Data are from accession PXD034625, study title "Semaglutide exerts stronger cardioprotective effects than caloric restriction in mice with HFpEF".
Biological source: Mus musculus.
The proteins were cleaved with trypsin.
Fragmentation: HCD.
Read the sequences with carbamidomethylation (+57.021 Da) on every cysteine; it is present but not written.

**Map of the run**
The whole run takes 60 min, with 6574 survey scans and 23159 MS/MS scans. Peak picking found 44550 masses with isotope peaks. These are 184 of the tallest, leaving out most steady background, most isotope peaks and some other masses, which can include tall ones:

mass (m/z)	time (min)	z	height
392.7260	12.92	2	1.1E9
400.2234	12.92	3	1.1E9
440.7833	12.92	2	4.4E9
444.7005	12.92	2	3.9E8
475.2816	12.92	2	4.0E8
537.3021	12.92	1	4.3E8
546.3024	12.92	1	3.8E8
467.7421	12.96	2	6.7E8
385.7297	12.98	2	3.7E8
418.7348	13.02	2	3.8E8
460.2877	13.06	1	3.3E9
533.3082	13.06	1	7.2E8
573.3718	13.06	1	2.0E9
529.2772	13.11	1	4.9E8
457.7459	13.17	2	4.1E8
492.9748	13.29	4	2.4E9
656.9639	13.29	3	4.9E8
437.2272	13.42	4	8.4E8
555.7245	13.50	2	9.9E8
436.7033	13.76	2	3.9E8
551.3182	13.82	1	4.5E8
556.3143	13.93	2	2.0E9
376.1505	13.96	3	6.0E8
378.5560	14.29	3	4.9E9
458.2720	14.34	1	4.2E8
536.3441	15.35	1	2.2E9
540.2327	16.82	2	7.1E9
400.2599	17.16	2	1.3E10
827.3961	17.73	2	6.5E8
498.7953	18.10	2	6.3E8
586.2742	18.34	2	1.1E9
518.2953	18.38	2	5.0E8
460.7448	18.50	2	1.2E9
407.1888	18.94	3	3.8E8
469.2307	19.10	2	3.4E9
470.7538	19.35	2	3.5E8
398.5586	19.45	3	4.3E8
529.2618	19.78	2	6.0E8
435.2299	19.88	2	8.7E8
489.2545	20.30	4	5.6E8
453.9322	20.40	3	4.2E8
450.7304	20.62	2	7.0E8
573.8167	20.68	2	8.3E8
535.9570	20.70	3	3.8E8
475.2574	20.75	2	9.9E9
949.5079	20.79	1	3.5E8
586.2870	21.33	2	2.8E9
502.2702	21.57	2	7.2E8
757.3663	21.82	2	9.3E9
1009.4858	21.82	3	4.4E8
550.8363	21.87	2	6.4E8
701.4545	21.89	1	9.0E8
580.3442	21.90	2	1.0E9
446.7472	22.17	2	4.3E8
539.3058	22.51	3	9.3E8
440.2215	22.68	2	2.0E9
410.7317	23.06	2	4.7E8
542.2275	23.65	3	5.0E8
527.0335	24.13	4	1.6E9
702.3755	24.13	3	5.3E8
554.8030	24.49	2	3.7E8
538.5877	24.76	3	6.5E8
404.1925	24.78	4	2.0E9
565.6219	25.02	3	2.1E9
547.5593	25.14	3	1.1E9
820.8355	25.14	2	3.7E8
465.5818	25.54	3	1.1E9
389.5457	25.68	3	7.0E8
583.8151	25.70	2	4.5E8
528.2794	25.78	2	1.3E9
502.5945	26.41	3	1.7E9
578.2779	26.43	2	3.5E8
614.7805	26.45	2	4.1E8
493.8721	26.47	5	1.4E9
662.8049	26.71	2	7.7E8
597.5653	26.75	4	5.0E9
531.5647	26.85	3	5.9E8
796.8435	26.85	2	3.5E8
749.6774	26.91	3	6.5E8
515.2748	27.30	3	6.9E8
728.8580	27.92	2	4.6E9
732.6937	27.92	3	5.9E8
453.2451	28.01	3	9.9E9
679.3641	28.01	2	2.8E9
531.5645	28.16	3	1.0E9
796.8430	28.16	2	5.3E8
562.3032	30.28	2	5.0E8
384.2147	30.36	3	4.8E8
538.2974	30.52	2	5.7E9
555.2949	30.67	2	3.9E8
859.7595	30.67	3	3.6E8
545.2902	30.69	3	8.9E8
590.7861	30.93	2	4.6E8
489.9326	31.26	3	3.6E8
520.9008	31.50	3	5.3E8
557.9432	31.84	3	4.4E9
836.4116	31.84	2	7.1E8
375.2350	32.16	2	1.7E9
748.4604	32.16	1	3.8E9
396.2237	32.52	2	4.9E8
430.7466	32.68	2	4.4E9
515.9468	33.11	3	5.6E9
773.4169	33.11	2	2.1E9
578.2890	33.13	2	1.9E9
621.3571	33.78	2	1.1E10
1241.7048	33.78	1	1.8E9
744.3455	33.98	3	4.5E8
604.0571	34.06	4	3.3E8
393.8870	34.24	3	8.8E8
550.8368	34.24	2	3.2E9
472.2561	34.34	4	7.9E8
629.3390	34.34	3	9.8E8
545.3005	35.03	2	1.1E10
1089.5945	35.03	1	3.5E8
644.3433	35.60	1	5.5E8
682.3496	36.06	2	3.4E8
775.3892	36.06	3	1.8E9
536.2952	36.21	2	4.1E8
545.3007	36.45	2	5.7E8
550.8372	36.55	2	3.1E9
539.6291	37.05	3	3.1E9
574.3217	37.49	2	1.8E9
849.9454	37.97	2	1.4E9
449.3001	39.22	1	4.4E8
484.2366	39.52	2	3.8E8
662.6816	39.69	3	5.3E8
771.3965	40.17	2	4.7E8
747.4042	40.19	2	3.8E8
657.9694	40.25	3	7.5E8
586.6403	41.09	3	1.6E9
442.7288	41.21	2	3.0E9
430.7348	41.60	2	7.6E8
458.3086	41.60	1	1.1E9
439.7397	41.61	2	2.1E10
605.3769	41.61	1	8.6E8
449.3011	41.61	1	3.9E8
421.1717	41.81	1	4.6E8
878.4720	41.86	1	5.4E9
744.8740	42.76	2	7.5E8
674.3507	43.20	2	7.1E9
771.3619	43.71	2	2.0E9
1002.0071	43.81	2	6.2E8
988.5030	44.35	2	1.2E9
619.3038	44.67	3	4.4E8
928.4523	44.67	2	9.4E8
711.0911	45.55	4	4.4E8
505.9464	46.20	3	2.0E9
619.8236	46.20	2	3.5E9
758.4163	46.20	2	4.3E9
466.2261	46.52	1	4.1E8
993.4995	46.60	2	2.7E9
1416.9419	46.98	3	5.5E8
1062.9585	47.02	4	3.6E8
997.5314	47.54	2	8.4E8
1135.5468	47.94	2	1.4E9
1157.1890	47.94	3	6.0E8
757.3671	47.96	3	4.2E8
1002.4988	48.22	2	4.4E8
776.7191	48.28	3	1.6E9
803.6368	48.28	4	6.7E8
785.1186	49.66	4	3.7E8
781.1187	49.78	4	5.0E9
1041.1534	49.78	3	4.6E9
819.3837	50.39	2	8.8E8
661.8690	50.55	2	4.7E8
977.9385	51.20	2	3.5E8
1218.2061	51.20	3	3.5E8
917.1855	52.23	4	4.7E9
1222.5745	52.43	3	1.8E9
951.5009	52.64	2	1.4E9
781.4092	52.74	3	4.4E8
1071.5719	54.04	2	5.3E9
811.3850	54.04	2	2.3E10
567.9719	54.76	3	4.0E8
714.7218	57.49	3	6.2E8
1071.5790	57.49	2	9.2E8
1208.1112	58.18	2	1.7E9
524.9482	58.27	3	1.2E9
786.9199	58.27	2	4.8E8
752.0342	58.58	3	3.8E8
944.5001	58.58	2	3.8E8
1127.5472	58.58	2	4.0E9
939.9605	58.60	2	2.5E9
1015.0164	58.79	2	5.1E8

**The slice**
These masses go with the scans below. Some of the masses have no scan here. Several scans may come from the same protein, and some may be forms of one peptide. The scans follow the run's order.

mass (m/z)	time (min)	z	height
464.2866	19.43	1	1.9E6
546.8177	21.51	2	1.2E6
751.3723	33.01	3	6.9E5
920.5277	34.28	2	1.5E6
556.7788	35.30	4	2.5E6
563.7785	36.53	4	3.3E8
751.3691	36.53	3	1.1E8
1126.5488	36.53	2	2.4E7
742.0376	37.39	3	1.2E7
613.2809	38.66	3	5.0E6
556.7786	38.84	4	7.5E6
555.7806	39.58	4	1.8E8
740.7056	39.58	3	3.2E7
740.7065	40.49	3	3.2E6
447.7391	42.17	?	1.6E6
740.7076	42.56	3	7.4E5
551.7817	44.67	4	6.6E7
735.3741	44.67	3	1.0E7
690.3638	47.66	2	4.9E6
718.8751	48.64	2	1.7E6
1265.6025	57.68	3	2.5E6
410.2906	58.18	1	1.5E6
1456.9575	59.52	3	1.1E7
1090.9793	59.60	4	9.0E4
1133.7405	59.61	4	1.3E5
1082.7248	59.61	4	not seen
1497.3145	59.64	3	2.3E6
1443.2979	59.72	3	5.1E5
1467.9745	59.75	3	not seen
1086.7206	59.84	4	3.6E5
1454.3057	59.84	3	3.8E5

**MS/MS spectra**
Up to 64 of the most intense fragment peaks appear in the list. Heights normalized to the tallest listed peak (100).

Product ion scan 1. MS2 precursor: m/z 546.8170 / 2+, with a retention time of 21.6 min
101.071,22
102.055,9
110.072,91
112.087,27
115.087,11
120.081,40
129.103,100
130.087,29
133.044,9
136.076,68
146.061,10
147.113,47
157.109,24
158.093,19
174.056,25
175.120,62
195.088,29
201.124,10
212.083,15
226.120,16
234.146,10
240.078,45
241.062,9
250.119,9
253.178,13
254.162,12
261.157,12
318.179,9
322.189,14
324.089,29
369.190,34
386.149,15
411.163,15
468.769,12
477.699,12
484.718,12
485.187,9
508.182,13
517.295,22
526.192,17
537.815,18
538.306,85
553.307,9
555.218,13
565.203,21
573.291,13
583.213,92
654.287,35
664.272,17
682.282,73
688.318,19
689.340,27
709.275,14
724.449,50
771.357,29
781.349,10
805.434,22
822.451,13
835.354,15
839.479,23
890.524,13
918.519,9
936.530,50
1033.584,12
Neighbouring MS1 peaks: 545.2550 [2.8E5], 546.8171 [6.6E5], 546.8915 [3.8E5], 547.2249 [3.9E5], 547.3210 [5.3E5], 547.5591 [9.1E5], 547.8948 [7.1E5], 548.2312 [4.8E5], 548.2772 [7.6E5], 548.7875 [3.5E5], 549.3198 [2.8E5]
Possible peptides:
1. RPDIPPELR (0.90)
From: Alpha-1-acid glycoprotein 3 (Orm3, Q63805)
What each peak is: 102.06 (immonium E) | 112.09 (immonium R-NH3) | 157.11 (y1-H2O) | 158.09 (y1-NH3) | 175.12 (y1) | 254.16 (b2) | 369.19 (b3) | 468.77 (y8²⁺) | 537.82 (prec-H2O²⁺) | 538.31 (prec-NH3²⁺) | 724.45 (y6) | 805.43 (b7) | 822.45 (y7-NH3) | 839.48 (y7) | 890.52 (a8) | 918.52 (b8) | 936.53 (y8)

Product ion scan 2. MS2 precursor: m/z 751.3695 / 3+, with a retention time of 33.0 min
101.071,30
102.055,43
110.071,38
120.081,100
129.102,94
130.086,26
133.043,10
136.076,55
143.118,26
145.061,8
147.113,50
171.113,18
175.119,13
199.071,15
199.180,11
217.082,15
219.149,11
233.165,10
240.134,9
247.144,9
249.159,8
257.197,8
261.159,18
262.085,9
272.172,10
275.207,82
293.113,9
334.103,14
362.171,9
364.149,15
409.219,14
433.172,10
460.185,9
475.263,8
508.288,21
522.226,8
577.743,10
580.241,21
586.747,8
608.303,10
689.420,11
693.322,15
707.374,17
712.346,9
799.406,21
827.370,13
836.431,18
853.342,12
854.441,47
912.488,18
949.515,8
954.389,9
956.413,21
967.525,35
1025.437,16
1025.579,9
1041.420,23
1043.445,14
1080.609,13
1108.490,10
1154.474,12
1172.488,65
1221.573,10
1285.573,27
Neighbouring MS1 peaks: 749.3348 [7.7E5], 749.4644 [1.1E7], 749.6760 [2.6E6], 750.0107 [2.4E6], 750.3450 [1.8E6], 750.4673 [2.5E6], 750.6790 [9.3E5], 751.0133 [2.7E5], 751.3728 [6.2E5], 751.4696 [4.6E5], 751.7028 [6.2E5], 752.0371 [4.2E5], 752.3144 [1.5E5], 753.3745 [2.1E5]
Possible peptides:
1. AVTHVGM[Oxidation]DESEIIFVDW[Dioxidation]KK (0.80)
From: Alpha-1-acid glycoprotein 3 (Orm3, Q63805) (or a close relative), if the peptide is right
What each peak is: 102.06 (immonium E) | 110.07 (immonium H) | 120.08 (immonium F) | 129.10 (y1-H2O) | 130.09 (y1-NH3) | 143.12 (a2) | 147.11 (y1) | 171.11 (b2) | 199.07 (internal ES-H2O) | 217.08 (internal ES) | 233.17 (internal IF-CO) | 247.14 (y3²⁺) | 257.20 (y2-H2O) | 261.16 (internal IF) | 275.21 (y2) | 334.10 (internal DW[Dioxidation]) | 362.17 (internal FVD) | 409.22 (b4) | 433.17 (internal VDW[Dioxidation]) | 475.26 (y7-H2O²⁺) | 508.29 (b5) | 522.23 (b10²⁺) | 577.74 (b11-H2O²⁺) | 580.24 (internal FVDW[Dioxidation]) | 586.75 (b11²⁺) | 608.30 (y4) | 707.37 (y5) | 712.35 (b7) | 827.37 (b8) | 836.43 (y6-H2O) | 854.44 (y6) | 949.52 (y7-H2O) | 956.41 (b9) | 967.53 (y7) | 1025.44 (b10-H2O) | 1043.45 (b10) | 1080.61 (y8) | 1108.49 (b11-CH4SO) | 1154.47 (b11-H2O) | 1172.49 (b11) | 1221.57 (b12-CH4SO) | 1285.57 (b12)

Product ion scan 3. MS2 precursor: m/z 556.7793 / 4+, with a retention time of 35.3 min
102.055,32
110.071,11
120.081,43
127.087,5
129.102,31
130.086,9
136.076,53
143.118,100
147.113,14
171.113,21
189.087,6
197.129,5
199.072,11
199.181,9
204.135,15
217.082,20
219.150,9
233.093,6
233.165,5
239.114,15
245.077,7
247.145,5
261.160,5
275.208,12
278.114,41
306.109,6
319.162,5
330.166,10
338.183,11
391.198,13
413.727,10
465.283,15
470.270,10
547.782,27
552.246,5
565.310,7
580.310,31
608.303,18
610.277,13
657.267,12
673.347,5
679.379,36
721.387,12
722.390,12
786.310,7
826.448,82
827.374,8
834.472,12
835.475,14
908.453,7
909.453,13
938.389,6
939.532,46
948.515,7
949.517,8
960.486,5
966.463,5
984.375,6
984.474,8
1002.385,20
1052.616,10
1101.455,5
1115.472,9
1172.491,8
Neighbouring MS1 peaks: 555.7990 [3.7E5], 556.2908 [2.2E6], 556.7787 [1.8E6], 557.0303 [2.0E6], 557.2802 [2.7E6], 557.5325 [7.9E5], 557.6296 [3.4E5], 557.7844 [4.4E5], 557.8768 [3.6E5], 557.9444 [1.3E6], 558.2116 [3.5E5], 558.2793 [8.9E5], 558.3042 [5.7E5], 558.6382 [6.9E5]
Possible peptides:
1. AVTHVGM[Oxidation]DESEIIFVDW[Trp->Kynurenin]KK (0.90)
From: Alpha-1-acid glycoprotein 3 (Orm3, Q63805) (or a close relative)
What each peak is: 102.06 (immonium E) | 110.07 (immonium H) | 120.08 (immonium F) | 129.10 (y1-H2O) | 130.09 (y1-NH3) | 143.12 (a2) | 147.11 (y1) | 171.11 (b2) | 189.09 (internal ES-CO) | 199.07 (internal ES-H2O) | 217.08 (internal ES) | 219.15 (internal FV-CO) | 233.17 (internal IF-CO) | 239.11 (internal TH) | 245.08 (internal DE) | 247.15 (internal FV) | 261.16 (internal IF) | 275.21 (y2) | 278.11 (internal DW[Trp->Kynurenin]-CO) | 306.11 (internal DW[Trp->Kynurenin]) | 330.17 (internal SEI) | 338.18 (internal VTH) | 413.73 (y6²⁺) | 465.28 (y3) | 470.27 (y7²⁺) | 552.25 (internal FVDW[Trp->Kynurenin]) | 565.31 (b6) | 580.31 (y4) | 679.38 (y5) | 826.45 (y6) | 827.37 (b8) | 908.45 (y15²⁺) | 939.53 (y7) | 1052.62 (y8) | 1172.49 (b11)

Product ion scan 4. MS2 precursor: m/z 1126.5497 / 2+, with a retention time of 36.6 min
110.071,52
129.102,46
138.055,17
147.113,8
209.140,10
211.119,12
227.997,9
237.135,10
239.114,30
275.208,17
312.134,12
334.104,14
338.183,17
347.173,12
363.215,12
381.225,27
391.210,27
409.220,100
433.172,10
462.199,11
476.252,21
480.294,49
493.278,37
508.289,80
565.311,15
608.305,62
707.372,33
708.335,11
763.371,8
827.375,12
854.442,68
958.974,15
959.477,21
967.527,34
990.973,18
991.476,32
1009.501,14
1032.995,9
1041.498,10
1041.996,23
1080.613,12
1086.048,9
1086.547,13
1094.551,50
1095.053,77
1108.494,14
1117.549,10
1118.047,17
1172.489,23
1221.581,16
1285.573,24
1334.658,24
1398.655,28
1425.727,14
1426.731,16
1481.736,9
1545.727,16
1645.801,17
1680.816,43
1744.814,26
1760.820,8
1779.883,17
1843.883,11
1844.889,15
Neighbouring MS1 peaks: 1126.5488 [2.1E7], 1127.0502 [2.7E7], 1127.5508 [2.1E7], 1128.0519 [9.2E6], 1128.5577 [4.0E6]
Relative to scan 3, the neutral mass is about 28.00 Da heavier. The peaks in common include that scan's b6, b8, b11, y1 and y2. Shifted by that mass: that scan's y3 to 493.28, y4 to 608.31, y5 to 707.37, y6 to 854.44, y7 to 967.53.
Possible peptides:
1. AVTHVGM[Oxidation]DESEIIFVDW[Dioxidation]KK (0.90)
From: Alpha-1-acid glycoprotein 3 (Orm3, Q63805) (or a close relative)
What each peak is: 110.07 (immonium H) | 129.10 (y1-H2O) | 147.11 (y1) | 209.14 (internal HV-CO) | 211.12 (internal TH-CO) | 237.14 (internal HV) | 239.11 (internal TH) | 275.21 (y2) | 334.10 (internal DW[Dioxidation]) | 338.18 (internal VTH) | 347.17 (internal W[Dioxidation]K) | 381.23 (a4) | 391.21 (b4-H2O) | 409.22 (b4) | 433.17 (internal VDW[Dioxidation]) | 462.20 (internal DW[Dioxidation]K) | 476.25 (y3-NH3) | 480.29 (a5) | 493.28 (y3) | 508.29 (b5) | 565.31 (b6) | 608.31 (y4) | 707.37 (y5) | 763.37 (b8-CH4SO) | 827.38 (b8) | 854.44 (y6) | 958.97 (y16-CH4SO²⁺) | 959.48 (y16-CH4SO²⁺ 13C) | 967.53 (y7) | 990.97 (y16²⁺) | 991.48 (y16²⁺ 13C) | 1009.50 (y17-CH4SO²⁺) | 1041.50 (y17²⁺) | 1042.00 (y17²⁺ 13C) | 1080.61 (y8) | 1094.55 (prec-CH4SO²⁺) | 1095.05 (prec-CH4SO²⁺ 13C) | 1108.49 (b11-CH4SO) | 1117.55 (prec-H2O²⁺) | 1118.05 (prec-NH3²⁺) | 1172.49 (b11) | 1221.58 (b12-CH4SO) | 1285.57 (b12) | 1334.66 (b13-CH4SO) | 1398.66 (b13) | 1425.73 (y11) | 1426.73 (y11 13C) | 1481.74 (b14-CH4SO) | 1545.73 (b14) | 1680.82 (y14-CH4SO) | 1744.81 (y14) | 1779.88 (y15-CH4SO) | 1843.88 (y15) | 1844.89 (y15 13C)

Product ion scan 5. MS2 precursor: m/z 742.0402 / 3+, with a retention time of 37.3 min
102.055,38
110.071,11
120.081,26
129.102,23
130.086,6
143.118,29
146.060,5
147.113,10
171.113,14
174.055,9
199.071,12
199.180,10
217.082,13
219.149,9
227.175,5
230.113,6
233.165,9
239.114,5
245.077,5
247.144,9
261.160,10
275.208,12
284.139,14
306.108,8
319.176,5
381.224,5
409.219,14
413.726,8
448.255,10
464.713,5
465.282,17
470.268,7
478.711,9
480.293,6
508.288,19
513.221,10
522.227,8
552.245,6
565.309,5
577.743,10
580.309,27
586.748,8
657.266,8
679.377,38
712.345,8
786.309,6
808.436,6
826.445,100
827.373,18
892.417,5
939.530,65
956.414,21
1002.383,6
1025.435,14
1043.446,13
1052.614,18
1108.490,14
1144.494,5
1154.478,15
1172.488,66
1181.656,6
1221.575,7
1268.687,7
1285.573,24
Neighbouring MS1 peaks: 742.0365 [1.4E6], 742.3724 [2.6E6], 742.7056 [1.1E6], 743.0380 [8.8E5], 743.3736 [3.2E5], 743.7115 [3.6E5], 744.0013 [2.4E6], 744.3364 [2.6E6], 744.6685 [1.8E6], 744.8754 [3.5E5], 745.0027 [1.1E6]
Possible peptides:
1. AVTHVGM[Oxidation]DESEIIFVDW[Trp->Kynurenin]KK (0.45)
From: Alpha-1-acid glycoprotein 3 (Orm3, Q63805) (or a close relative), if the peptide is right
What each peak is: 102.06 (immonium E) | 110.07 (immonium H) | 120.08 (immonium F) | 129.10 (y1-H2O) | 130.09 (y1-NH3) | 143.12 (a2) | 147.11 (y1) | 171.11 (b2) | 199.07 (internal ES-H2O) | 199.18 (internal II-CO) | 217.08 (internal ES) | 219.15 (internal FV-CO) | 227.18 (internal II) | 233.17 (internal IF-CO) | 239.11 (internal TH) | 245.08 (internal DE) | 247.14 (internal FV) | 261.16 (internal IF) | 275.21 (y2) | 306.11 (internal DW[Trp->Kynurenin]) | 319.18 (internal W[Trp->Kynurenin]K) | 381.22 (a4) | 409.22 (b4) | 413.73 (y6²⁺) | 448.26 (y3-NH3) | 465.28 (y3) | 470.27 (y7²⁺) | 478.71 (b9²⁺) | 480.29 (a5) | 508.29 (b5) | 513.22 (b10-H2O²⁺) | 522.23 (b10²⁺) | 552.25 (internal FVDW[Trp->Kynurenin]) | 565.31 (b6) | 577.74 (b11-H2O²⁺) | 580.31 (y4) | 586.75 (b11²⁺) | 679.38 (y5) | 712.35 (b7) | 808.44 (y6-H2O) | 826.45 (y6) | 827.37 (b8) | 892.42 (b9-CH4SO) | 939.53 (y7) | 956.41 (b9) | 1025.44 (b10-H2O) | 1043.45 (b10) | 1052.61 (y8) | 1108.49 (b11-CH4SO) | 1144.49 (a11) | 1154.48 (b11-H2O) | 1172.49 (b11) | 1181.66 (y9) | 1221.58 (b12-CH4SO) | 1268.69 (y10) | 1285.57 (b12)

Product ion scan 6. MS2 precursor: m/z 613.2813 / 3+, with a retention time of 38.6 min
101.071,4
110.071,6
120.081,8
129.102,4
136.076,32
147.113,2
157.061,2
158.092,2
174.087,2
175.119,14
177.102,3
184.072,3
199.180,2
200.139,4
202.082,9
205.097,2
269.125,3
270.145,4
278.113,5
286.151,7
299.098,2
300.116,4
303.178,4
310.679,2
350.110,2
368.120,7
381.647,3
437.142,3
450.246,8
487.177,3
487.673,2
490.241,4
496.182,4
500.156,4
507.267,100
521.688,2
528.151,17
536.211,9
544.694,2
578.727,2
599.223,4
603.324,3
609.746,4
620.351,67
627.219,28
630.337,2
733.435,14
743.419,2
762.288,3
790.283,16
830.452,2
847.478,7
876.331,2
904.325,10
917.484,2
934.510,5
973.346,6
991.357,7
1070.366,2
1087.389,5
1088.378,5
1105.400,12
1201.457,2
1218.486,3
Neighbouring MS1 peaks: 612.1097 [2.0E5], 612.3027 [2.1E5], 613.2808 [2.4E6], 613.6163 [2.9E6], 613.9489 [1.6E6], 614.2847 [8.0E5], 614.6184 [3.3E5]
Possible peptides:
1. DDHCVYNSNLLGFQR (0.99)
From: Alpha-1-acid glycoprotein 3 (Orm3, Q63805)
What each peak is: 101.07 (immonium Q) | 110.07 (immonium H) | 120.08 (immonium F) | 136.08 (immonium Y) | 158.09 (y1-NH3) | 174.09 (internal NS-CO) | 175.12 (y1) | 177.10 (internal GF-CO) | 184.07 (internal NS-H2O) | 202.08 (internal NS) | 205.10 (internal GF) | 278.11 (internal YN) | 286.15 (y2-NH3) | 303.18 (y2) | 310.68 (y5²⁺) | 350.11 (b3-H2O) | 368.12 (b3) | 450.25 (y3) | 487.18 (b8-H2O²⁺) | 487.67 (b8-NH3²⁺) | 490.24 (y4-NH3) | 496.18 (b8²⁺) | 500.16 (a4) | 507.27 (y4) | 528.15 (b4) | 544.69 (b9-NH3²⁺) | 599.22 (a5) | 603.32 (y5-NH3) | 609.75 (b10²⁺) | 620.35 (y5) | 627.22 (b5) | 733.44 (y6) | 762.29 (a6) | 790.28 (b6) | 830.45 (y7-NH3) | 847.48 (y7) | 876.33 (a7) | 904.33 (b7) | 917.48 (y8-NH3) | 934.51 (y8) | 973.35 (b8-H2O) | 991.36 (b8) | 1087.39 (b9-H2O) | 1088.38 (b9-NH3) | 1105.40 (b9) | 1201.46 (b10-NH3) | 1218.49 (b10)

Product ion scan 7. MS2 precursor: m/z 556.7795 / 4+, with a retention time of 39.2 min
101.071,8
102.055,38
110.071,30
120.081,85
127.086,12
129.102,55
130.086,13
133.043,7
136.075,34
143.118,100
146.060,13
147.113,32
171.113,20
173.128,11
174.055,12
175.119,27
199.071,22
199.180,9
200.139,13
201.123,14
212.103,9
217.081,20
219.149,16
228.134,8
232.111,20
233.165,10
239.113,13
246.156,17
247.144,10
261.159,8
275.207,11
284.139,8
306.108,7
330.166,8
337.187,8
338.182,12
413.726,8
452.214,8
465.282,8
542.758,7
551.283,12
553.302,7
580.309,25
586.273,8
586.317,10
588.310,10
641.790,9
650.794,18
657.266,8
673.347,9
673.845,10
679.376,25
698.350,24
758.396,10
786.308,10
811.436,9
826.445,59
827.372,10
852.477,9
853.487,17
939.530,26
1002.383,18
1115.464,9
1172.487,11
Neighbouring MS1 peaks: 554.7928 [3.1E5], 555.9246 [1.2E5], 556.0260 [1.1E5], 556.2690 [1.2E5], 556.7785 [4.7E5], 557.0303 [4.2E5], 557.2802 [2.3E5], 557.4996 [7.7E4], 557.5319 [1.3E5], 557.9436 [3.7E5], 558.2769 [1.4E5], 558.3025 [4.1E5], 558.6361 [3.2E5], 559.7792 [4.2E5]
The same precursor as scan 3, but 4 min later. Shared peaks include scan 3's y1, y2, y3, y4, y5, y6, y6²⁺ and y7.
Possible peptides:
1. AVTHVGM[Oxidation]DESEIIFVDW[Trp->Kynurenin]KK (0.80)
2. AVTH[Oxidation]VGMDESEIIFVDW[Trp->Kynurenin]KK (0.10)
Too few site-determining ions to place the modification firmly.
From: Alpha-1-acid glycoprotein 3 (Orm3, Q63805) (or a close relative)
What each peak is for the first candidate: 102.06 (immonium E) | 110.07 (immonium H) | 120.08 (immonium F) | 129.10 (y1-H2O) | 130.09 (y1-NH3) | 143.12 (a2) | 147.11 (y1) | 171.11 (b2) | 173.13 (internal VT-CO) | 199.07 (internal ES-H2O) | 201.12 (internal VT) | 217.08 (internal ES) | 219.15 (internal FV-CO) | 233.17 (internal IF-CO) | 239.11 (internal TH) | 247.14 (internal FV) | 261.16 (internal IF) | 275.21 (y2) | 306.11 (internal DW[Trp->Kynurenin]) | 330.17 (internal SEI) | 338.18 (internal VTH) | 413.73 (y6²⁺) | 465.28 (y3) | 580.31 (y4) | 679.38 (y5) | 826.45 (y6) | 827.37 (b8) | 939.53 (y7) | 1172.49 (b11)

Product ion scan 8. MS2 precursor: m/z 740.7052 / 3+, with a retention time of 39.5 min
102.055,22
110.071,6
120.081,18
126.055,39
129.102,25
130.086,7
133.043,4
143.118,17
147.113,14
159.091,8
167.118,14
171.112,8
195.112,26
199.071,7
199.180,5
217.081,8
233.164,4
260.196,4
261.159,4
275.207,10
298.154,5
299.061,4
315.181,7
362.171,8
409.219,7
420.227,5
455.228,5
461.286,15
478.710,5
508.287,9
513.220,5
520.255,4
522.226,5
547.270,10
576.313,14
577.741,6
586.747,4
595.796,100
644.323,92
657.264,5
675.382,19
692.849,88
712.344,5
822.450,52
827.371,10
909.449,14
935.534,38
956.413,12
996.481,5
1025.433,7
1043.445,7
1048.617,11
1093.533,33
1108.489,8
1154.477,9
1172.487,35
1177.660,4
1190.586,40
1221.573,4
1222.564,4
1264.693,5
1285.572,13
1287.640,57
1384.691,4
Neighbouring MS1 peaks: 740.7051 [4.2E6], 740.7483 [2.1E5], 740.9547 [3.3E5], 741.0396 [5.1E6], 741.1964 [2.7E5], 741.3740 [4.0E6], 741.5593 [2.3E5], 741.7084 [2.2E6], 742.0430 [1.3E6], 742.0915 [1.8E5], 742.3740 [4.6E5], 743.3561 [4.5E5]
Against scan 3, this peptide measures about 3.99 Da lighter. The peaks in common include scan 3's b2, b8, b11, y1 and y2. Moved by the same mass: that scan's y3 to 461.29, y4 to 576.31, y5 to 675.38, y6 to 822.45, y7 to 935.53.
Possible peptides:
1. AVTHVGM[Oxidation]DESEIIFVDWKK (0.99)
From: Alpha-1-acid glycoprotein 3 (Orm3, Q63805) (or a close relative)
What each peak is: 102.06 (immonium E) | 110.07 (immonium H) | 120.08 (immonium F) | 129.10 (y1-H2O) | 130.09 (y1-NH3) | 143.12 (a2) | 147.11 (y1) | 159.09 (immonium W) | 171.11 (b2) | 275.21 (y2) | 362.17 (internal FVD) | 409.22 (b4) | 461.29 (y3) | 478.71 (b9²⁺) | 508.29 (b5) | 513.22 (b10-H2O²⁺) | 522.23 (b10²⁺) | 576.31 (y4) | 577.74 (b11-H2O²⁺) | 586.75 (b11²⁺) | 675.38 (y5) | 712.34 (b7) | 822.45 (y6) | 827.37 (b8) | 935.53 (y7) | 956.41 (b9) | 1025.43 (b10-H2O) | 1043.45 (b10) | 1048.62 (y8) | 1108.49 (b11-CH4SO) | 1154.48 (b11-H2O) | 1172.49 (b11) | 1177.66 (y9) | 1221.57 (b12-CH4SO) | 1264.69 (y10) | 1285.57 (b12)

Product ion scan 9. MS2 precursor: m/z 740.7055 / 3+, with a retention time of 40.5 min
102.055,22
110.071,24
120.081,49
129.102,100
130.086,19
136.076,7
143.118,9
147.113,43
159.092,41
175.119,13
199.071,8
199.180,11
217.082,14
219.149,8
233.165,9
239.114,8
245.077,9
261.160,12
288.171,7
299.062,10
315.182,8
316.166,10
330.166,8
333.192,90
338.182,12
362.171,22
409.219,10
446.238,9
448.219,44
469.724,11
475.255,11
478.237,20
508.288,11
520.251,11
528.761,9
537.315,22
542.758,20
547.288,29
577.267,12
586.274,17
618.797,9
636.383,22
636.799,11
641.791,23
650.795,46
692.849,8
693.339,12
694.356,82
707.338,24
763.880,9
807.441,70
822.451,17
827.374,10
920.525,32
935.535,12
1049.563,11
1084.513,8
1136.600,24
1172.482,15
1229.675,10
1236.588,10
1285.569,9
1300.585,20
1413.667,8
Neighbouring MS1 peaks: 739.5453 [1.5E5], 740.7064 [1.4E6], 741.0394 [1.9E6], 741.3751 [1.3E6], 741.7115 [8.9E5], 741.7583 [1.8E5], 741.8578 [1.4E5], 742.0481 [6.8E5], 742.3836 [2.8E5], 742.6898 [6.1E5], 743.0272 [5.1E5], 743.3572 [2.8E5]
Possible peptides:
1. KAVTHVGM[Oxidation]DESEIIFVDWK (0.99)
From: Alpha-1-acid glycoprotein 3 (Orm3, Q63805) (or a close relative)
What each peak is: 102.06 (immonium E) | 110.07 (immonium H) | 120.08 (immonium F) | 129.10 (y1-H2O) | 130.09 (y1-NH3) | 147.11 (y1) | 159.09 (immonium W) | 199.07 (internal ES-H2O) | 217.08 (internal ES) | 233.17 (internal IF-CO) | 239.11 (internal TH) | 245.08 (internal DE) | 261.16 (internal IF) | 315.18 (y2-H2O) | 316.17 (y2-NH3) | 330.17 (internal SEI) | 333.19 (y2) | 338.18 (internal VTH) | 362.17 (internal FVD) | 409.22 (internal AVTH) | 448.22 (y3) | 469.72 (b9-NH3²⁺) | 475.26 (internal IFVD) | 478.24 (b9²⁺) | 537.32 (b5) | 542.76 (b10²⁺) | 547.29 (y4) | 577.27 (b11-H2O²⁺) | 586.27 (b11²⁺) | 636.38 (b6) | 641.79 (b12-H2O²⁺) | 650.80 (b12²⁺) | 694.36 (y5) | 707.34 (b13²⁺) | 763.88 (b14²⁺) | 807.44 (y6) | 920.53 (y7) | 1049.56 (y8) | 1084.51 (b10) | 1136.60 (y9) | 1236.59 (b12-CH4SO) | 1300.59 (b12) | 1413.67 (b13)

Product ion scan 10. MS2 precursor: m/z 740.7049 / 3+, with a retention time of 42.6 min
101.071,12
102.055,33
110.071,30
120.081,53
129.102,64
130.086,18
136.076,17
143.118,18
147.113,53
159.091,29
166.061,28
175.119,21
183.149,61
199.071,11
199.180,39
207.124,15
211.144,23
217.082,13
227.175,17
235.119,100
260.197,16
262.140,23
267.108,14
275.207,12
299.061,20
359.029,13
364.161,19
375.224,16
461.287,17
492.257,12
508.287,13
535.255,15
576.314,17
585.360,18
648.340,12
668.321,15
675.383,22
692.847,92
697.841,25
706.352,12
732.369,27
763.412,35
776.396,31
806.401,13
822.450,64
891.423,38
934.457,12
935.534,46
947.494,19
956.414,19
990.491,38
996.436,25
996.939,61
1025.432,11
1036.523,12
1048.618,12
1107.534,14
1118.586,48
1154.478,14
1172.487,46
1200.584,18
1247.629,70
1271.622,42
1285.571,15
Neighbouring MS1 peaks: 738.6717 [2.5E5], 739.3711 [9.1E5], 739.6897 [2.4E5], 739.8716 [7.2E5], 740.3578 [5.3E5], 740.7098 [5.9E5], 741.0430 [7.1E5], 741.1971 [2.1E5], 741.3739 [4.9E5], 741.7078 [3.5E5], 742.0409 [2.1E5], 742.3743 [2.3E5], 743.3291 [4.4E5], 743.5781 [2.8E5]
The same precursor as scan 8, but 3 min later. Shared peaks include scan 8's y1, y2, y3, y4, y5, y6, y7 and y8.
Possible peptides:
1. AVTHVGM[Oxidation]DESEIIFVDWKK (0.99)
From: Alpha-1-acid glycoprotein 3 (Orm3, Q63805) (or a close relative)
What each peak is: 102.06 (immonium E) | 110.07 (immonium H) | 120.08 (immonium F) | 129.10 (y1-H2O) | 130.09 (y1-NH3) | 143.12 (a2) | 147.11 (y1) | 159.09 (immonium W) | 275.21 (y2) | 461.29 (y3) | 508.29 (b5) | 576.31 (y4) | 675.38 (y5) | 822.45 (y6) | 935.53 (y7) | 956.41 (b9) | 1025.43 (b10-H2O) | 1048.62 (y8) | 1154.48 (b11-H2O) | 1172.49 (b11) | 1285.57 (b12)

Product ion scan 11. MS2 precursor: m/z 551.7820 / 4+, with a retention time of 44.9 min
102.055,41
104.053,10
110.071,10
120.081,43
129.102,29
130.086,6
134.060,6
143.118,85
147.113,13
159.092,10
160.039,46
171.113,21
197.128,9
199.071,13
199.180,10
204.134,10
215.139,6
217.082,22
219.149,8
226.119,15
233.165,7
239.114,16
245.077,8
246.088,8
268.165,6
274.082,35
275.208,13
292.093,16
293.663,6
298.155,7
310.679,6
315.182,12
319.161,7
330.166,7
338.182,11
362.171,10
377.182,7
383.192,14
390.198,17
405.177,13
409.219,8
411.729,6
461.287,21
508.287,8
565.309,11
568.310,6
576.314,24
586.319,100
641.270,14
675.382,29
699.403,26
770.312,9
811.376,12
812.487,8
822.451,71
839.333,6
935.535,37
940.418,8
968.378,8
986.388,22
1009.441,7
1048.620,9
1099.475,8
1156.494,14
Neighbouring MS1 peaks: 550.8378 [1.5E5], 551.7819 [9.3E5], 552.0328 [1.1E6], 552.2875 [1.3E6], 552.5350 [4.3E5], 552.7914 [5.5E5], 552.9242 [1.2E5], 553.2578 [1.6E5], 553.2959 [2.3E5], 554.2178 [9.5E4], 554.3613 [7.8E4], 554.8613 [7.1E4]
Against scan 10, this peptide measures about 15.99 Da lighter. The peaks in common include scan 10's y1, y2, y3, y4, y5, y6, y7 and y8. Moved by the same mass: that scan's b9 to 940.42, b11 to 1156.49.
Possible peptides:
1. AVTHVGMDESEIIFVDWKK (0.99)
From: Alpha-1-acid glycoprotein 3 (Orm3, Q63805) (or a close relative)
What each peak is: 102.06 (immonium E) | 104.05 (immonium M) | 110.07 (immonium H) | 120.08 (immonium F) | 129.10 (y1-H2O) | 130.09 (y1-NH3) | 143.12 (a2) | 147.11 (y1) | 159.09 (immonium W) | 171.11 (b2) | 199.07 (internal ES-H2O) | 217.08 (internal ES) | 239.11 (internal TH) | 245.08 (internal DE) | 275.21 (y2) | 315.18 (internal WK) | 330.17 (internal SEI) | 338.18 (internal VTH) | 362.17 (internal FVD) | 409.22 (b4) | 411.73 (y6²⁺) | 461.29 (y3) | 508.29 (b5) | 565.31 (b6) | 576.31 (y4) | 675.38 (y5) | 811.38 (b8) | 822.45 (y6) | 935.54 (y7) | 940.42 (b9) | 1009.44 (b10-H2O) | 1048.62 (y8) | 1156.49 (b11)

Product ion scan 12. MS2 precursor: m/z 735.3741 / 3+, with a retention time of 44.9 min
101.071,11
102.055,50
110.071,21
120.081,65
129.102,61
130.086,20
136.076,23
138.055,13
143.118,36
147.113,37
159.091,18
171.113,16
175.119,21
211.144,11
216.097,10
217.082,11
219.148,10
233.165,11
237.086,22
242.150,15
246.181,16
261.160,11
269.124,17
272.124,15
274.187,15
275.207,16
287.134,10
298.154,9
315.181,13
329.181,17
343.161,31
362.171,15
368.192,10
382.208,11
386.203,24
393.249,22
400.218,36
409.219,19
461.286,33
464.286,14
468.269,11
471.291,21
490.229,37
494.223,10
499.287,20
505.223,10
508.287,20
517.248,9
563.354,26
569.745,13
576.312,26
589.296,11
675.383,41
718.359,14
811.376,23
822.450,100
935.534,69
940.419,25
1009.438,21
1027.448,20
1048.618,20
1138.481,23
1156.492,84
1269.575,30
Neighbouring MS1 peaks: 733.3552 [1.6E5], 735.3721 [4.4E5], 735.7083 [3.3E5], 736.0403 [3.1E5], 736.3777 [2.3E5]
The same neutral mass as scan 11, in a different charge state and at about the same time. Recurring here: that scan's y1, y2, y3, y4, y5, y6, y7 and y8.
Possible peptides:
1. AVTHVGMDESEIIFVDWKK (0.99)
From: Alpha-1-acid glycoprotein 3 (Orm3, Q63805) (or a close relative)
What each peak is: 102.06 (immonium E) | 110.07 (immonium H) | 120.08 (immonium F) | 129.10 (y1-H2O) | 130.09 (y1-NH3) | 143.12 (a2) | 147.11 (y1) | 159.09 (immonium W) | 171.11 (b2) | 217.08 (internal ES) | 233.17 (internal IF-CO) | 261.16 (internal IF) | 275.21 (y2) | 315.18 (internal WK) | 362.17 (internal FVD) | 409.22 (b4) | 461.29 (y3) | 468.27 (y7²⁺) | 505.22 (b10-H2O²⁺) | 508.29 (b5) | 569.75 (b11-H2O²⁺) | 576.31 (y4) | 675.38 (y5) | 811.38 (b8) | 822.45 (y6) | 935.53 (y7) | 940.42 (b9) | 1009.44 (b10-H2O) | 1027.45 (b10) | 1048.62 (y8) | 1138.48 (b11-H2O) | 1156.49 (b11) | 1269.58 (b12)

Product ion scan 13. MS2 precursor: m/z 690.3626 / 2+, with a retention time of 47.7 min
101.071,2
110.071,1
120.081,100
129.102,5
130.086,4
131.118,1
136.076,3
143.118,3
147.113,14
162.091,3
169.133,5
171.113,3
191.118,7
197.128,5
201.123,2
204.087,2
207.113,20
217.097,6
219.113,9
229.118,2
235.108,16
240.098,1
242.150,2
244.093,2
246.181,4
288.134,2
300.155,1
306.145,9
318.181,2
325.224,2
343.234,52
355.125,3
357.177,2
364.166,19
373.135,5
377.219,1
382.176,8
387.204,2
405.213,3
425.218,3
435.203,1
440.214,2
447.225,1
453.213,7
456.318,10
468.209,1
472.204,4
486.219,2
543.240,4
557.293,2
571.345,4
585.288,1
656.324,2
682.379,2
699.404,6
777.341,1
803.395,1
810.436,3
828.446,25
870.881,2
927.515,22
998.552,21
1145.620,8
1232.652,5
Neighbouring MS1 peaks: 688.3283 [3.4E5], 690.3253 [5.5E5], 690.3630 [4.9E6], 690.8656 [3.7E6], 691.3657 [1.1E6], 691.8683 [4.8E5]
Possible peptides:
1. FSFAVEQDIPVK (0.99)
From: Pregnancy zone protein (Pzp, Q61838)
What each peak is: 101.07 (immonium Q) | 120.08 (immonium F) | 129.10 (y1-H2O) | 130.09 (y1-NH3) | 143.12 (internal AV-CO) | 147.11 (y1) | 169.13 (internal PV-CO) | 171.11 (internal AV) | 191.12 (internal FA-CO) | 197.13 (internal PV) | 201.12 (internal VE-CO) | 207.11 (a2) | 217.10 (b2-H2O) | 219.11 (internal FA) | 229.12 (internal VE) | 235.11 (b2) | 244.09 (internal QD) | 246.18 (y2) | 288.13 (internal SFA-H2O) | 300.16 (internal AVE) | 306.15 (internal SFA) | 318.18 (internal FAV) | 325.22 (y3-H2O) | 343.23 (y3) | 355.13 (internal EQD-H2O) | 357.18 (internal VEQ) | 364.17 (b3-H2O) | 373.14 (internal EQD) | 382.18 (b3) | 405.21 (internal SFAV) | 425.22 (a4) | 435.20 (b4-H2O) | 447.23 (internal FAVE) | 453.21 (b4) | 456.32 (y4) | 472.20 (internal VEQD) | 486.22 (internal EQDI) | 571.35 (y5) | 682.38 (y6-NH3) | 699.40 (y6) | 810.44 (y7-H2O) | 828.45 (y7) | 927.52 (y8) | 998.55 (y9) | 1145.62 (y10) | 1232.65 (y11)

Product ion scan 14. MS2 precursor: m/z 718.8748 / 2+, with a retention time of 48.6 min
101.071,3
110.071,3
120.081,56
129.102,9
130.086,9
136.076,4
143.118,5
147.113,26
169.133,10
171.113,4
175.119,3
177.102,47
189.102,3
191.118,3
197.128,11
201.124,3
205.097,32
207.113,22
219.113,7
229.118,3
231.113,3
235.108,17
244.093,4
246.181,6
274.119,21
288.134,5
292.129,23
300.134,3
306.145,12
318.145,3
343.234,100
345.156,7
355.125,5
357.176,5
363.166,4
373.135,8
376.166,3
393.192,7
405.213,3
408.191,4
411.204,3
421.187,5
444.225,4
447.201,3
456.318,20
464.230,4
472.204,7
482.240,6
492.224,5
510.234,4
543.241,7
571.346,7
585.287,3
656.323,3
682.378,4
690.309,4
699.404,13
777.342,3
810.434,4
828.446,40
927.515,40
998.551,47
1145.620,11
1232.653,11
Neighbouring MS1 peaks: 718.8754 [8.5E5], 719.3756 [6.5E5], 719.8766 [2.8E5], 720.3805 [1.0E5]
Compared with scan 13, the neutral mass is about 57.02 Da heavier. The peaks in common include scan 13's y4, y5, y6, y7, y8, y9, y10 and y11. Shifted by that mass: that scan's b2 to 292.13 (b3 here), b4 to 510.23 (b5 here).
Possible peptides:
1. GFSFAVEQDIPVK (0.99)
From: Pregnancy zone protein (Pzp, Q61838)
What each peak is: 101.07 (immonium Q) | 120.08 (immonium F) | 129.10 (y1-H2O) | 130.09 (y1-NH3) | 143.12 (internal AV-CO) | 147.11 (y1) | 169.13 (internal PV-CO) | 171.11 (internal AV) | 177.10 (a2) | 191.12 (internal FA-CO) | 197.13 (internal PV) | 201.12 (internal VE-CO) | 205.10 (b2) | 207.11 (internal FS-CO) | 219.11 (internal FA) | 229.12 (internal VE) | 235.11 (internal FS) | 244.09 (internal QD) | 246.18 (y2) | 274.12 (b3-H2O) | 288.13 (internal SFA-H2O) | 292.13 (b3) | 306.15 (internal SFA) | 343.23 (y3) | 355.13 (internal EQD-H2O) | 357.18 (internal VEQ) | 373.14 (internal EQD) | 405.21 (internal SFAV) | 421.19 (b4-H2O) | 456.32 (y4) | 472.20 (internal VEQD) | 482.24 (a5) | 492.22 (b5-H2O) | 510.23 (b5) | 571.35 (y5) | 682.38 (y6-NH3) | 699.40 (y6) | 810.43 (y7-H2O) | 828.45 (y7) | 927.52 (y8) | 998.55 (y9) | 1145.62 (y10) | 1232.65 (y11)

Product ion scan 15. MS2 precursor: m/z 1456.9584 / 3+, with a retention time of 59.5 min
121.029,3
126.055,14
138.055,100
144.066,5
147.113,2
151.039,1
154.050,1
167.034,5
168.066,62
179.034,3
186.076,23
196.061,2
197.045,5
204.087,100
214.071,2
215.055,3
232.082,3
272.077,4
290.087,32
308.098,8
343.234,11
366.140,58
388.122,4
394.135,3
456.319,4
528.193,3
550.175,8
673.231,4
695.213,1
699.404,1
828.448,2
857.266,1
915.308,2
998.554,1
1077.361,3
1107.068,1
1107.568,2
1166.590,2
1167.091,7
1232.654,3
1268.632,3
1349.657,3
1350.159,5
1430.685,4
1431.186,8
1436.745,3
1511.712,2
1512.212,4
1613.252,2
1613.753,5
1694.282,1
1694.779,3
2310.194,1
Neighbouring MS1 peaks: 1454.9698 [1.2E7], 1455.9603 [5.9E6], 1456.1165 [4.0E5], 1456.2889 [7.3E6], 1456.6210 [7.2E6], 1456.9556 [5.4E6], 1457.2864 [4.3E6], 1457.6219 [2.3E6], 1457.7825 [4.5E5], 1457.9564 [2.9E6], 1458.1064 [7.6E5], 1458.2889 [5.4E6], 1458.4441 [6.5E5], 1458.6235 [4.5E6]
Possible peptides: unknown

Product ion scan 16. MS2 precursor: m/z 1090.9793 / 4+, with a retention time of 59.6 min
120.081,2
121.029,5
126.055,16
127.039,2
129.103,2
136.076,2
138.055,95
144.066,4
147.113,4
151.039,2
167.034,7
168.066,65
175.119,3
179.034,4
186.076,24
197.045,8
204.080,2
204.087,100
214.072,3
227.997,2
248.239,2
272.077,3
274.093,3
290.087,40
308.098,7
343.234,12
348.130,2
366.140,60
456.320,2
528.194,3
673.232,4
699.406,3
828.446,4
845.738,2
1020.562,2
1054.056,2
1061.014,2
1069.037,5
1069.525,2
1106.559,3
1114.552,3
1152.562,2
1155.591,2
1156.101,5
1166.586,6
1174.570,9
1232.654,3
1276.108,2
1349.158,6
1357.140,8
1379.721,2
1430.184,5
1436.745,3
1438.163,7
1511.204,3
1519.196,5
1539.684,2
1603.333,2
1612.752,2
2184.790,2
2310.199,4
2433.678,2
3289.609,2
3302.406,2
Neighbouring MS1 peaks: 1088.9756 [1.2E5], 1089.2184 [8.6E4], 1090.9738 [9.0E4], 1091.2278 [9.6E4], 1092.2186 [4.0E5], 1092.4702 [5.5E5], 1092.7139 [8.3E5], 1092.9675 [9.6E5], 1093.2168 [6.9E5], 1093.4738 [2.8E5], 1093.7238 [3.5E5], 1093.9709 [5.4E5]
Possible peptides:
1. LTN[Glycan:HexNAc4Hex7NeuGc1]QTLGFSFAVEQDIPVK (0.90)
From: Pregnancy zone protein (Pzp, Q61838)
What each peak is: 120.08 (immonium F) | 129.10 (y1-H2O) | 138.06 (HexNAc fragment oxonium) | 144.07 (HexNAc fragment oxonium) | 147.11 (y1) | 168.07 (HexNAc-2H2O oxonium) | 186.08 (HexNAc-H2O oxonium) | 204.09 (HexNAc oxonium) | 290.09 (NeuGc-H2O oxonium) | 308.10 (NeuGc oxonium) | 343.23 (y3) | 366.14 (HexHexNAc oxonium) | 456.32 (y4) | 528.19 (Hex2HexNAc oxonium) | 699.41 (y6) | 828.45 (y7) | 1054.06 (Y0²⁺) | 1155.59 (Y1²⁺) | 1156.10 (Y1²⁺ 13C) | 1232.65 (y11) | 1379.72 (y12) | 1436.75 (y13) | 2310.20 (Y1)

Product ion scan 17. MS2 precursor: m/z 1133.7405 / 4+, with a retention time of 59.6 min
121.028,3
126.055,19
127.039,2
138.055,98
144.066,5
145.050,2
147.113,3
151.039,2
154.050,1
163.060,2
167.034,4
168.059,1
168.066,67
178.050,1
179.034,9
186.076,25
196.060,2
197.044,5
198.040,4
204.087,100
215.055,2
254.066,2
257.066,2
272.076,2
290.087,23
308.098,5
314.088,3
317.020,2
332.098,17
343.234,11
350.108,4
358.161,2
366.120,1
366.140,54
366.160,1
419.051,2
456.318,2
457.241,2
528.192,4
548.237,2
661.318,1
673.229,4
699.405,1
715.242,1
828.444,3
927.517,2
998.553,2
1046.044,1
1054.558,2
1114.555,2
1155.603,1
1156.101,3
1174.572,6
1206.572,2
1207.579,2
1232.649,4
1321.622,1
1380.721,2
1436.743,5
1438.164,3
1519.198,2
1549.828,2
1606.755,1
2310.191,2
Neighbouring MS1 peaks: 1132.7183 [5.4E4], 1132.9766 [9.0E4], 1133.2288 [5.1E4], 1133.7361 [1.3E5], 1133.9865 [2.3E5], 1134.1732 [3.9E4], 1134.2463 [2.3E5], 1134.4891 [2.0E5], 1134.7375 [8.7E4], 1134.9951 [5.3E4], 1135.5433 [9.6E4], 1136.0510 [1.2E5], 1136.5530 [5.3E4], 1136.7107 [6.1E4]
Possible peptides: none found

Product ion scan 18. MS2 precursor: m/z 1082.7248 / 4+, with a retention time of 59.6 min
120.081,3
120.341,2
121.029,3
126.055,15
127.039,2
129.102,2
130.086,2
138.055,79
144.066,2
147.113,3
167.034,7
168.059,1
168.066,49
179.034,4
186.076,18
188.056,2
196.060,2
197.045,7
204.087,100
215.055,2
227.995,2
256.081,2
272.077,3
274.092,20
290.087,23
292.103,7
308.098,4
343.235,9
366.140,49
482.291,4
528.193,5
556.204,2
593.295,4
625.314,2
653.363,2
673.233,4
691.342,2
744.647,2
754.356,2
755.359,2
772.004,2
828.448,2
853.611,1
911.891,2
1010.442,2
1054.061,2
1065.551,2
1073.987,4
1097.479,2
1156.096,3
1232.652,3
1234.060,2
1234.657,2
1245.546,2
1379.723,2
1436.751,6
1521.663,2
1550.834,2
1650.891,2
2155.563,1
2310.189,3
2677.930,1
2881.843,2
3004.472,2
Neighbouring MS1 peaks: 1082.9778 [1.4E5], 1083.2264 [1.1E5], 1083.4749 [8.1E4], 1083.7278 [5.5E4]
Possible peptides:
1. LTN[Glycan:HexNAc4Hex5NeuAc1NeuGc1]QTLGFSFAVEQDIPVK (0.90)
From: Pregnancy zone protein (Pzp, Q61838)
What each peak is: 120.08 (immonium F) | 129.10 (y1-H2O) | 130.09 (y1-NH3) | 138.06 (HexNAc fragment oxonium) | 144.07 (HexNAc fragment oxonium) | 147.11 (y1) | 168.07 (HexNAc-2H2O oxonium) | 186.08 (HexNAc-H2O oxonium) | 204.09 (HexNAc oxonium) | 274.09 (NeuAc-H2O oxonium) | 290.09 (NeuGc-H2O oxonium) | 292.10 (NeuAc oxonium) | 308.10 (NeuGc oxonium) | 343.24 (y3) | 366.14 (HexHexNAc oxonium) | 528.19 (Hex2HexNAc oxonium) | 653.36 (b6-H2O) | 828.45 (y7) | 1054.06 (Y0²⁺) | 1232.65 (y11) | 1379.72 (y12) | 1436.75 (y13) | 1650.89 (y15) | 2310.19 (Y1)

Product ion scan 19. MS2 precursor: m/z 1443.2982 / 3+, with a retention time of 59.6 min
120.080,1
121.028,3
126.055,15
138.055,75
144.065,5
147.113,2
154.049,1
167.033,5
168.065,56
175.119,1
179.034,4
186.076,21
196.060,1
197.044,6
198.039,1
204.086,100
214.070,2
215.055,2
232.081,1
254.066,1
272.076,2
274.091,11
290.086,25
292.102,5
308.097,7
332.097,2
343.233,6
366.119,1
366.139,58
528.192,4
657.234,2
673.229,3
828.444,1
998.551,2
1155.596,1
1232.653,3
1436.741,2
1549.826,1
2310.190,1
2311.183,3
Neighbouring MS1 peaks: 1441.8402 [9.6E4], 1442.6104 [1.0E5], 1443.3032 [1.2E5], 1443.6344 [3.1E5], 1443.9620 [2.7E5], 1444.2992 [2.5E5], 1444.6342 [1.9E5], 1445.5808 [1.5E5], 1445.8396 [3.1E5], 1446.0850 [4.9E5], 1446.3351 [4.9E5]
Possible peptides: no reliable match

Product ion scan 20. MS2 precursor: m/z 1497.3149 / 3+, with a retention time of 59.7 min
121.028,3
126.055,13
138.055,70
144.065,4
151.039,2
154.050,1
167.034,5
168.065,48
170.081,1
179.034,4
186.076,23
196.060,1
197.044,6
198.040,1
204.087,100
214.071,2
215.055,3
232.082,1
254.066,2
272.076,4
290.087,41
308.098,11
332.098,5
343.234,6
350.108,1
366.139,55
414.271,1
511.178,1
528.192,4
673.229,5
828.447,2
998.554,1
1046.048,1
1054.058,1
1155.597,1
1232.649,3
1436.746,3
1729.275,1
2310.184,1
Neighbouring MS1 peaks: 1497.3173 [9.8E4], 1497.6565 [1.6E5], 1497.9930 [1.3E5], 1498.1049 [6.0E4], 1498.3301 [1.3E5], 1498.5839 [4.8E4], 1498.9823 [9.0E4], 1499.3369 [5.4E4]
Possible peptides:
1. LTNQTLGFSFAVEQDIPVK, glycosylated (about 2383 Da of glycan, composition uncertain) (0.90)
From: Pregnancy zone protein (Pzp, Q61838)
What each peak is: 138.06 (HexNAc fragment oxonium) | 144.07 (HexNAc fragment oxonium) | 168.07 (HexNAc-2H2O oxonium) | 186.08 (HexNAc-H2O oxonium) | 204.09 (HexNAc oxonium) | 290.09 (NeuGc-H2O oxonium) | 308.10 (NeuGc oxonium) | 343.23 (y3) | 366.14 (HexHexNAc oxonium) | 528.19 (Hex2HexNAc oxonium) | 828.45 (y7) | 998.55 (y9) | 1054.06 (Y0²⁺) | 1155.60 (Y1²⁺) | 1232.65 (y11) | 1436.75 (y13) | 2310.18 (Y1)

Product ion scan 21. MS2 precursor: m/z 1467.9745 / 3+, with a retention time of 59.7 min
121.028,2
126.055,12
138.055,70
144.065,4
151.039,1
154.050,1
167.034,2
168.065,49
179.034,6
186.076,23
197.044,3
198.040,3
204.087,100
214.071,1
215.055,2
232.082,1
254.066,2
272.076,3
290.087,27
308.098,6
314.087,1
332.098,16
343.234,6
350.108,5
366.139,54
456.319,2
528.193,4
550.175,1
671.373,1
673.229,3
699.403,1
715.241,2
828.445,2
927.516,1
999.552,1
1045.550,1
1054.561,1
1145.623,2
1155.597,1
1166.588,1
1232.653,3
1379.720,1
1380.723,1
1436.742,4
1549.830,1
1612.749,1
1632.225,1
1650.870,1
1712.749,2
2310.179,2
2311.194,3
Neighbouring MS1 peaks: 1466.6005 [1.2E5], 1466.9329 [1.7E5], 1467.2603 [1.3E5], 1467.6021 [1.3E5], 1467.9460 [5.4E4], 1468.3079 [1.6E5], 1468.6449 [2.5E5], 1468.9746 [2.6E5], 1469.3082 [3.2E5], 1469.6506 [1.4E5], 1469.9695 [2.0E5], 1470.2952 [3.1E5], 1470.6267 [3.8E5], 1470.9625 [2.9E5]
Possible peptides: unknown

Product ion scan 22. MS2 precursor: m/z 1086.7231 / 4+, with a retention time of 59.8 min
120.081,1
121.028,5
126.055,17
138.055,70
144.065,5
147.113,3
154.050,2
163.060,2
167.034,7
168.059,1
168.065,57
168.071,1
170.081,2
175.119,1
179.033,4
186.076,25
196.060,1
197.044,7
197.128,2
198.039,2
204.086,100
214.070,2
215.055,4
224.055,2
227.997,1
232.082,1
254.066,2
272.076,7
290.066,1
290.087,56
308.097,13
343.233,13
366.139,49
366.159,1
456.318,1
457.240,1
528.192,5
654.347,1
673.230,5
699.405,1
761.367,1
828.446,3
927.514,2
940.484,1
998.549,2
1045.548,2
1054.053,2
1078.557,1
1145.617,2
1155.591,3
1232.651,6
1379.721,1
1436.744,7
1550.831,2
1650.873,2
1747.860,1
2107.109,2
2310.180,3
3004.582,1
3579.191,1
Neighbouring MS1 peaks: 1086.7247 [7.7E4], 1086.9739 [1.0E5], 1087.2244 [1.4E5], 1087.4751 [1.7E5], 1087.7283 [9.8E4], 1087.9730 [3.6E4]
Possible peptides:
1. LTN[Glycan:HexNAc4Hex5NeuGc2]QTLGFSFAVEQDIPVK (0.90)
From: Pregnancy zone protein (Pzp, Q61838)
What each peak is: 120.08 (immonium F) | 138.06 (HexNAc fragment oxonium) | 144.07 (HexNAc fragment oxonium) | 147.11 (y1) | 168.07 (HexNAc-2H2O oxonium) | 186.08 (HexNAc-H2O oxonium) | 197.13 (b2-H2O) | 204.09 (HexNAc oxonium) | 290.09 (NeuGc-H2O oxonium) | 308.10 (NeuGc oxonium) | 343.23 (y3) | 366.14 (HexHexNAc oxonium) | 456.32 (y4) | 457.24 (b4) | 528.19 (Hex2HexNAc oxonium) | 654.35 (b6-NH3) | 699.41 (y6) | 828.45 (y7) | 927.51 (y8) | 998.55 (y9) | 1054.05 (Y0²⁺) | 1145.62 (y10) | 1155.59 (Y1²⁺) | 1232.65 (y11) | 1379.72 (y12) | 1436.74 (y13) | 1650.87 (y15) | 1747.86 (b16-NH3) | 2107.11 (Y0) | 2310.18 (Y1)

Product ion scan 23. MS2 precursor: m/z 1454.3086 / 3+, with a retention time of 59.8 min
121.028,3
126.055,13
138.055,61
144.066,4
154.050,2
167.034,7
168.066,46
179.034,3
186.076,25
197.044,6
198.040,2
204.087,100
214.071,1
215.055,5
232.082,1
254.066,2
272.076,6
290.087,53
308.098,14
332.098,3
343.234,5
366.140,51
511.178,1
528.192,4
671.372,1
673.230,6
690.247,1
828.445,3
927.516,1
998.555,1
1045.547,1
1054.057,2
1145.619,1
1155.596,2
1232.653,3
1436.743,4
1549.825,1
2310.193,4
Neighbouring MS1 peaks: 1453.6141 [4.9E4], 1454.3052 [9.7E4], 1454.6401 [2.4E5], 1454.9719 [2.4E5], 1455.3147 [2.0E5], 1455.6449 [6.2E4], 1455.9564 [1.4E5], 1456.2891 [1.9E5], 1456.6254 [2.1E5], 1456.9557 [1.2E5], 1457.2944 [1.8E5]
Possible peptides:
1. LTN[Glycan:HexNAc4Hex7NeuGc1]QTLGFSFAVEQDIPVK (0.90)
From: Pregnancy zone protein (Pzp, Q61838)
What each peak is: 138.06 (HexNAc fragment oxonium) | 144.07 (HexNAc fragment oxonium) | 168.07 (HexNAc-2H2O oxonium) | 186.08 (HexNAc-H2O oxonium) | 204.09 (HexNAc oxonium) | 290.09 (NeuGc-H2O oxonium) | 308.10 (NeuGc oxonium) | 343.23 (y3) | 366.14 (HexHexNAc oxonium) | 528.19 (Hex2HexNAc oxonium) | 671.37 (b6) | 828.45 (y7) | 927.52 (y8) | 998.56 (y9) | 1054.06 (Y0²⁺) | 1145.62 (y10) | 1155.60 (Y1²⁺) | 1232.65 (y11) | 1436.74 (y13) | 1549.83 (y14) | 2310.19 (Y1)

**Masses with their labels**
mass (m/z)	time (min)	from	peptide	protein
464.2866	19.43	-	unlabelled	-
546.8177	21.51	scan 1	RPDIPPELR	Orm3
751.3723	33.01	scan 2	AVTHVGM[Oxidation]DESEIIFVDW[Dioxidation]KK (uncertain)	Orm3 (or a close relative), if the peptide is right
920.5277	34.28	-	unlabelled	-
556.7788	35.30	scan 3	AVTHVGM[Oxidation]DESEIIFVDW[Trp->Kynurenin]KK	Orm3 (or a close relative)
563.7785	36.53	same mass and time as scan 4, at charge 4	AVTHVGM[Oxidation]DESEIIFVDW[Dioxidation]KK	Orm3 (or a close relative)
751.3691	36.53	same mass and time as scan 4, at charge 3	AVTHVGM[Oxidation]DESEIIFVDW[Dioxidation]KK	Orm3 (or a close relative)
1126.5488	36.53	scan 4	AVTHVGM[Oxidation]DESEIIFVDW[Dioxidation]KK	Orm3 (or a close relative)
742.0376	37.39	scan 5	AVTHVGM[Oxidation]DESEIIFVDW[Trp->Kynurenin]KK (only a guess)	Orm3 (or a close relative), if the peptide is right
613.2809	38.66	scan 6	DDHCVYNSNLLGFQR	Orm3
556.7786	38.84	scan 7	AVTHVGM[Oxidation]DESEIIFVDW[Trp->Kynurenin]KK (site uncertain)	Orm3 (or a close relative)
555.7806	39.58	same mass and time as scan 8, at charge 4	AVTHVGM[Oxidation]DESEIIFVDWKK	Orm3 (or a close relative)
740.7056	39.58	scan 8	AVTHVGM[Oxidation]DESEIIFVDWKK	Orm3 (or a close relative)
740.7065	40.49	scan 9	KAVTHVGM[Oxidation]DESEIIFVDWK	Orm3 (or a close relative)
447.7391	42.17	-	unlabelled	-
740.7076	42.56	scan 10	AVTHVGM[Oxidation]DESEIIFVDWKK	Orm3 (or a close relative)
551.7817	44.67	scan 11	AVTHVGMDESEIIFVDWKK	Orm3 (or a close relative)
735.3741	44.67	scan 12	AVTHVGMDESEIIFVDWKK	Orm3 (or a close relative)
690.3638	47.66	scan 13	FSFAVEQDIPVK	Pzp
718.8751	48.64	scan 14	GFSFAVEQDIPVK	Pzp
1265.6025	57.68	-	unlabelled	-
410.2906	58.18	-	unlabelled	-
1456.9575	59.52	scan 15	unlabelled	-
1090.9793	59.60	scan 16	LTN[Glycan:HexNAc4Hex7NeuGc1]QTLGFSFAVEQDIPVK	Pzp
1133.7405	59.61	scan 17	unlabelled	-
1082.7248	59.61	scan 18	LTN[Glycan:HexNAc4Hex5NeuAc1NeuGc1]QTLGFSFAVEQDIPVK	Pzp
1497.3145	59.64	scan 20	LTNQTLGFSFAVEQDIPVK carrying about 2383 Da of N-glycan of unsettled composition	Pzp
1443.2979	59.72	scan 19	unlabelled	-
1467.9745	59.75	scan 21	unlabelled	-
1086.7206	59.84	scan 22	LTN[Glycan:HexNAc4Hex5NeuGc2]QTLGFSFAVEQDIPVK	Pzp
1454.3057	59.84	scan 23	LTN[Glycan:HexNAc4Hex7NeuGc1]QTLGFSFAVEQDIPVK	Pzp

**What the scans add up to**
- Scans 1, 3, 4, 6, 7, 8, 9, 10, 11 and 12: 4 peptides of Alpha-1-acid glycoprotein 3 (Orm3, Q63805). These scans cover residues 87-101, 148-156 and 161-180 of its 206 residues. 2 of the peptides could also come from a close relative. Scans 2 and 5 may belong here too.
- Scans 13, 14, 16, 18, 20, 22 and 23: 3 peptides of Pregnancy zone protein (Pzp, Q61838). These scans cover residues 1441-1459 of its 1495 residues.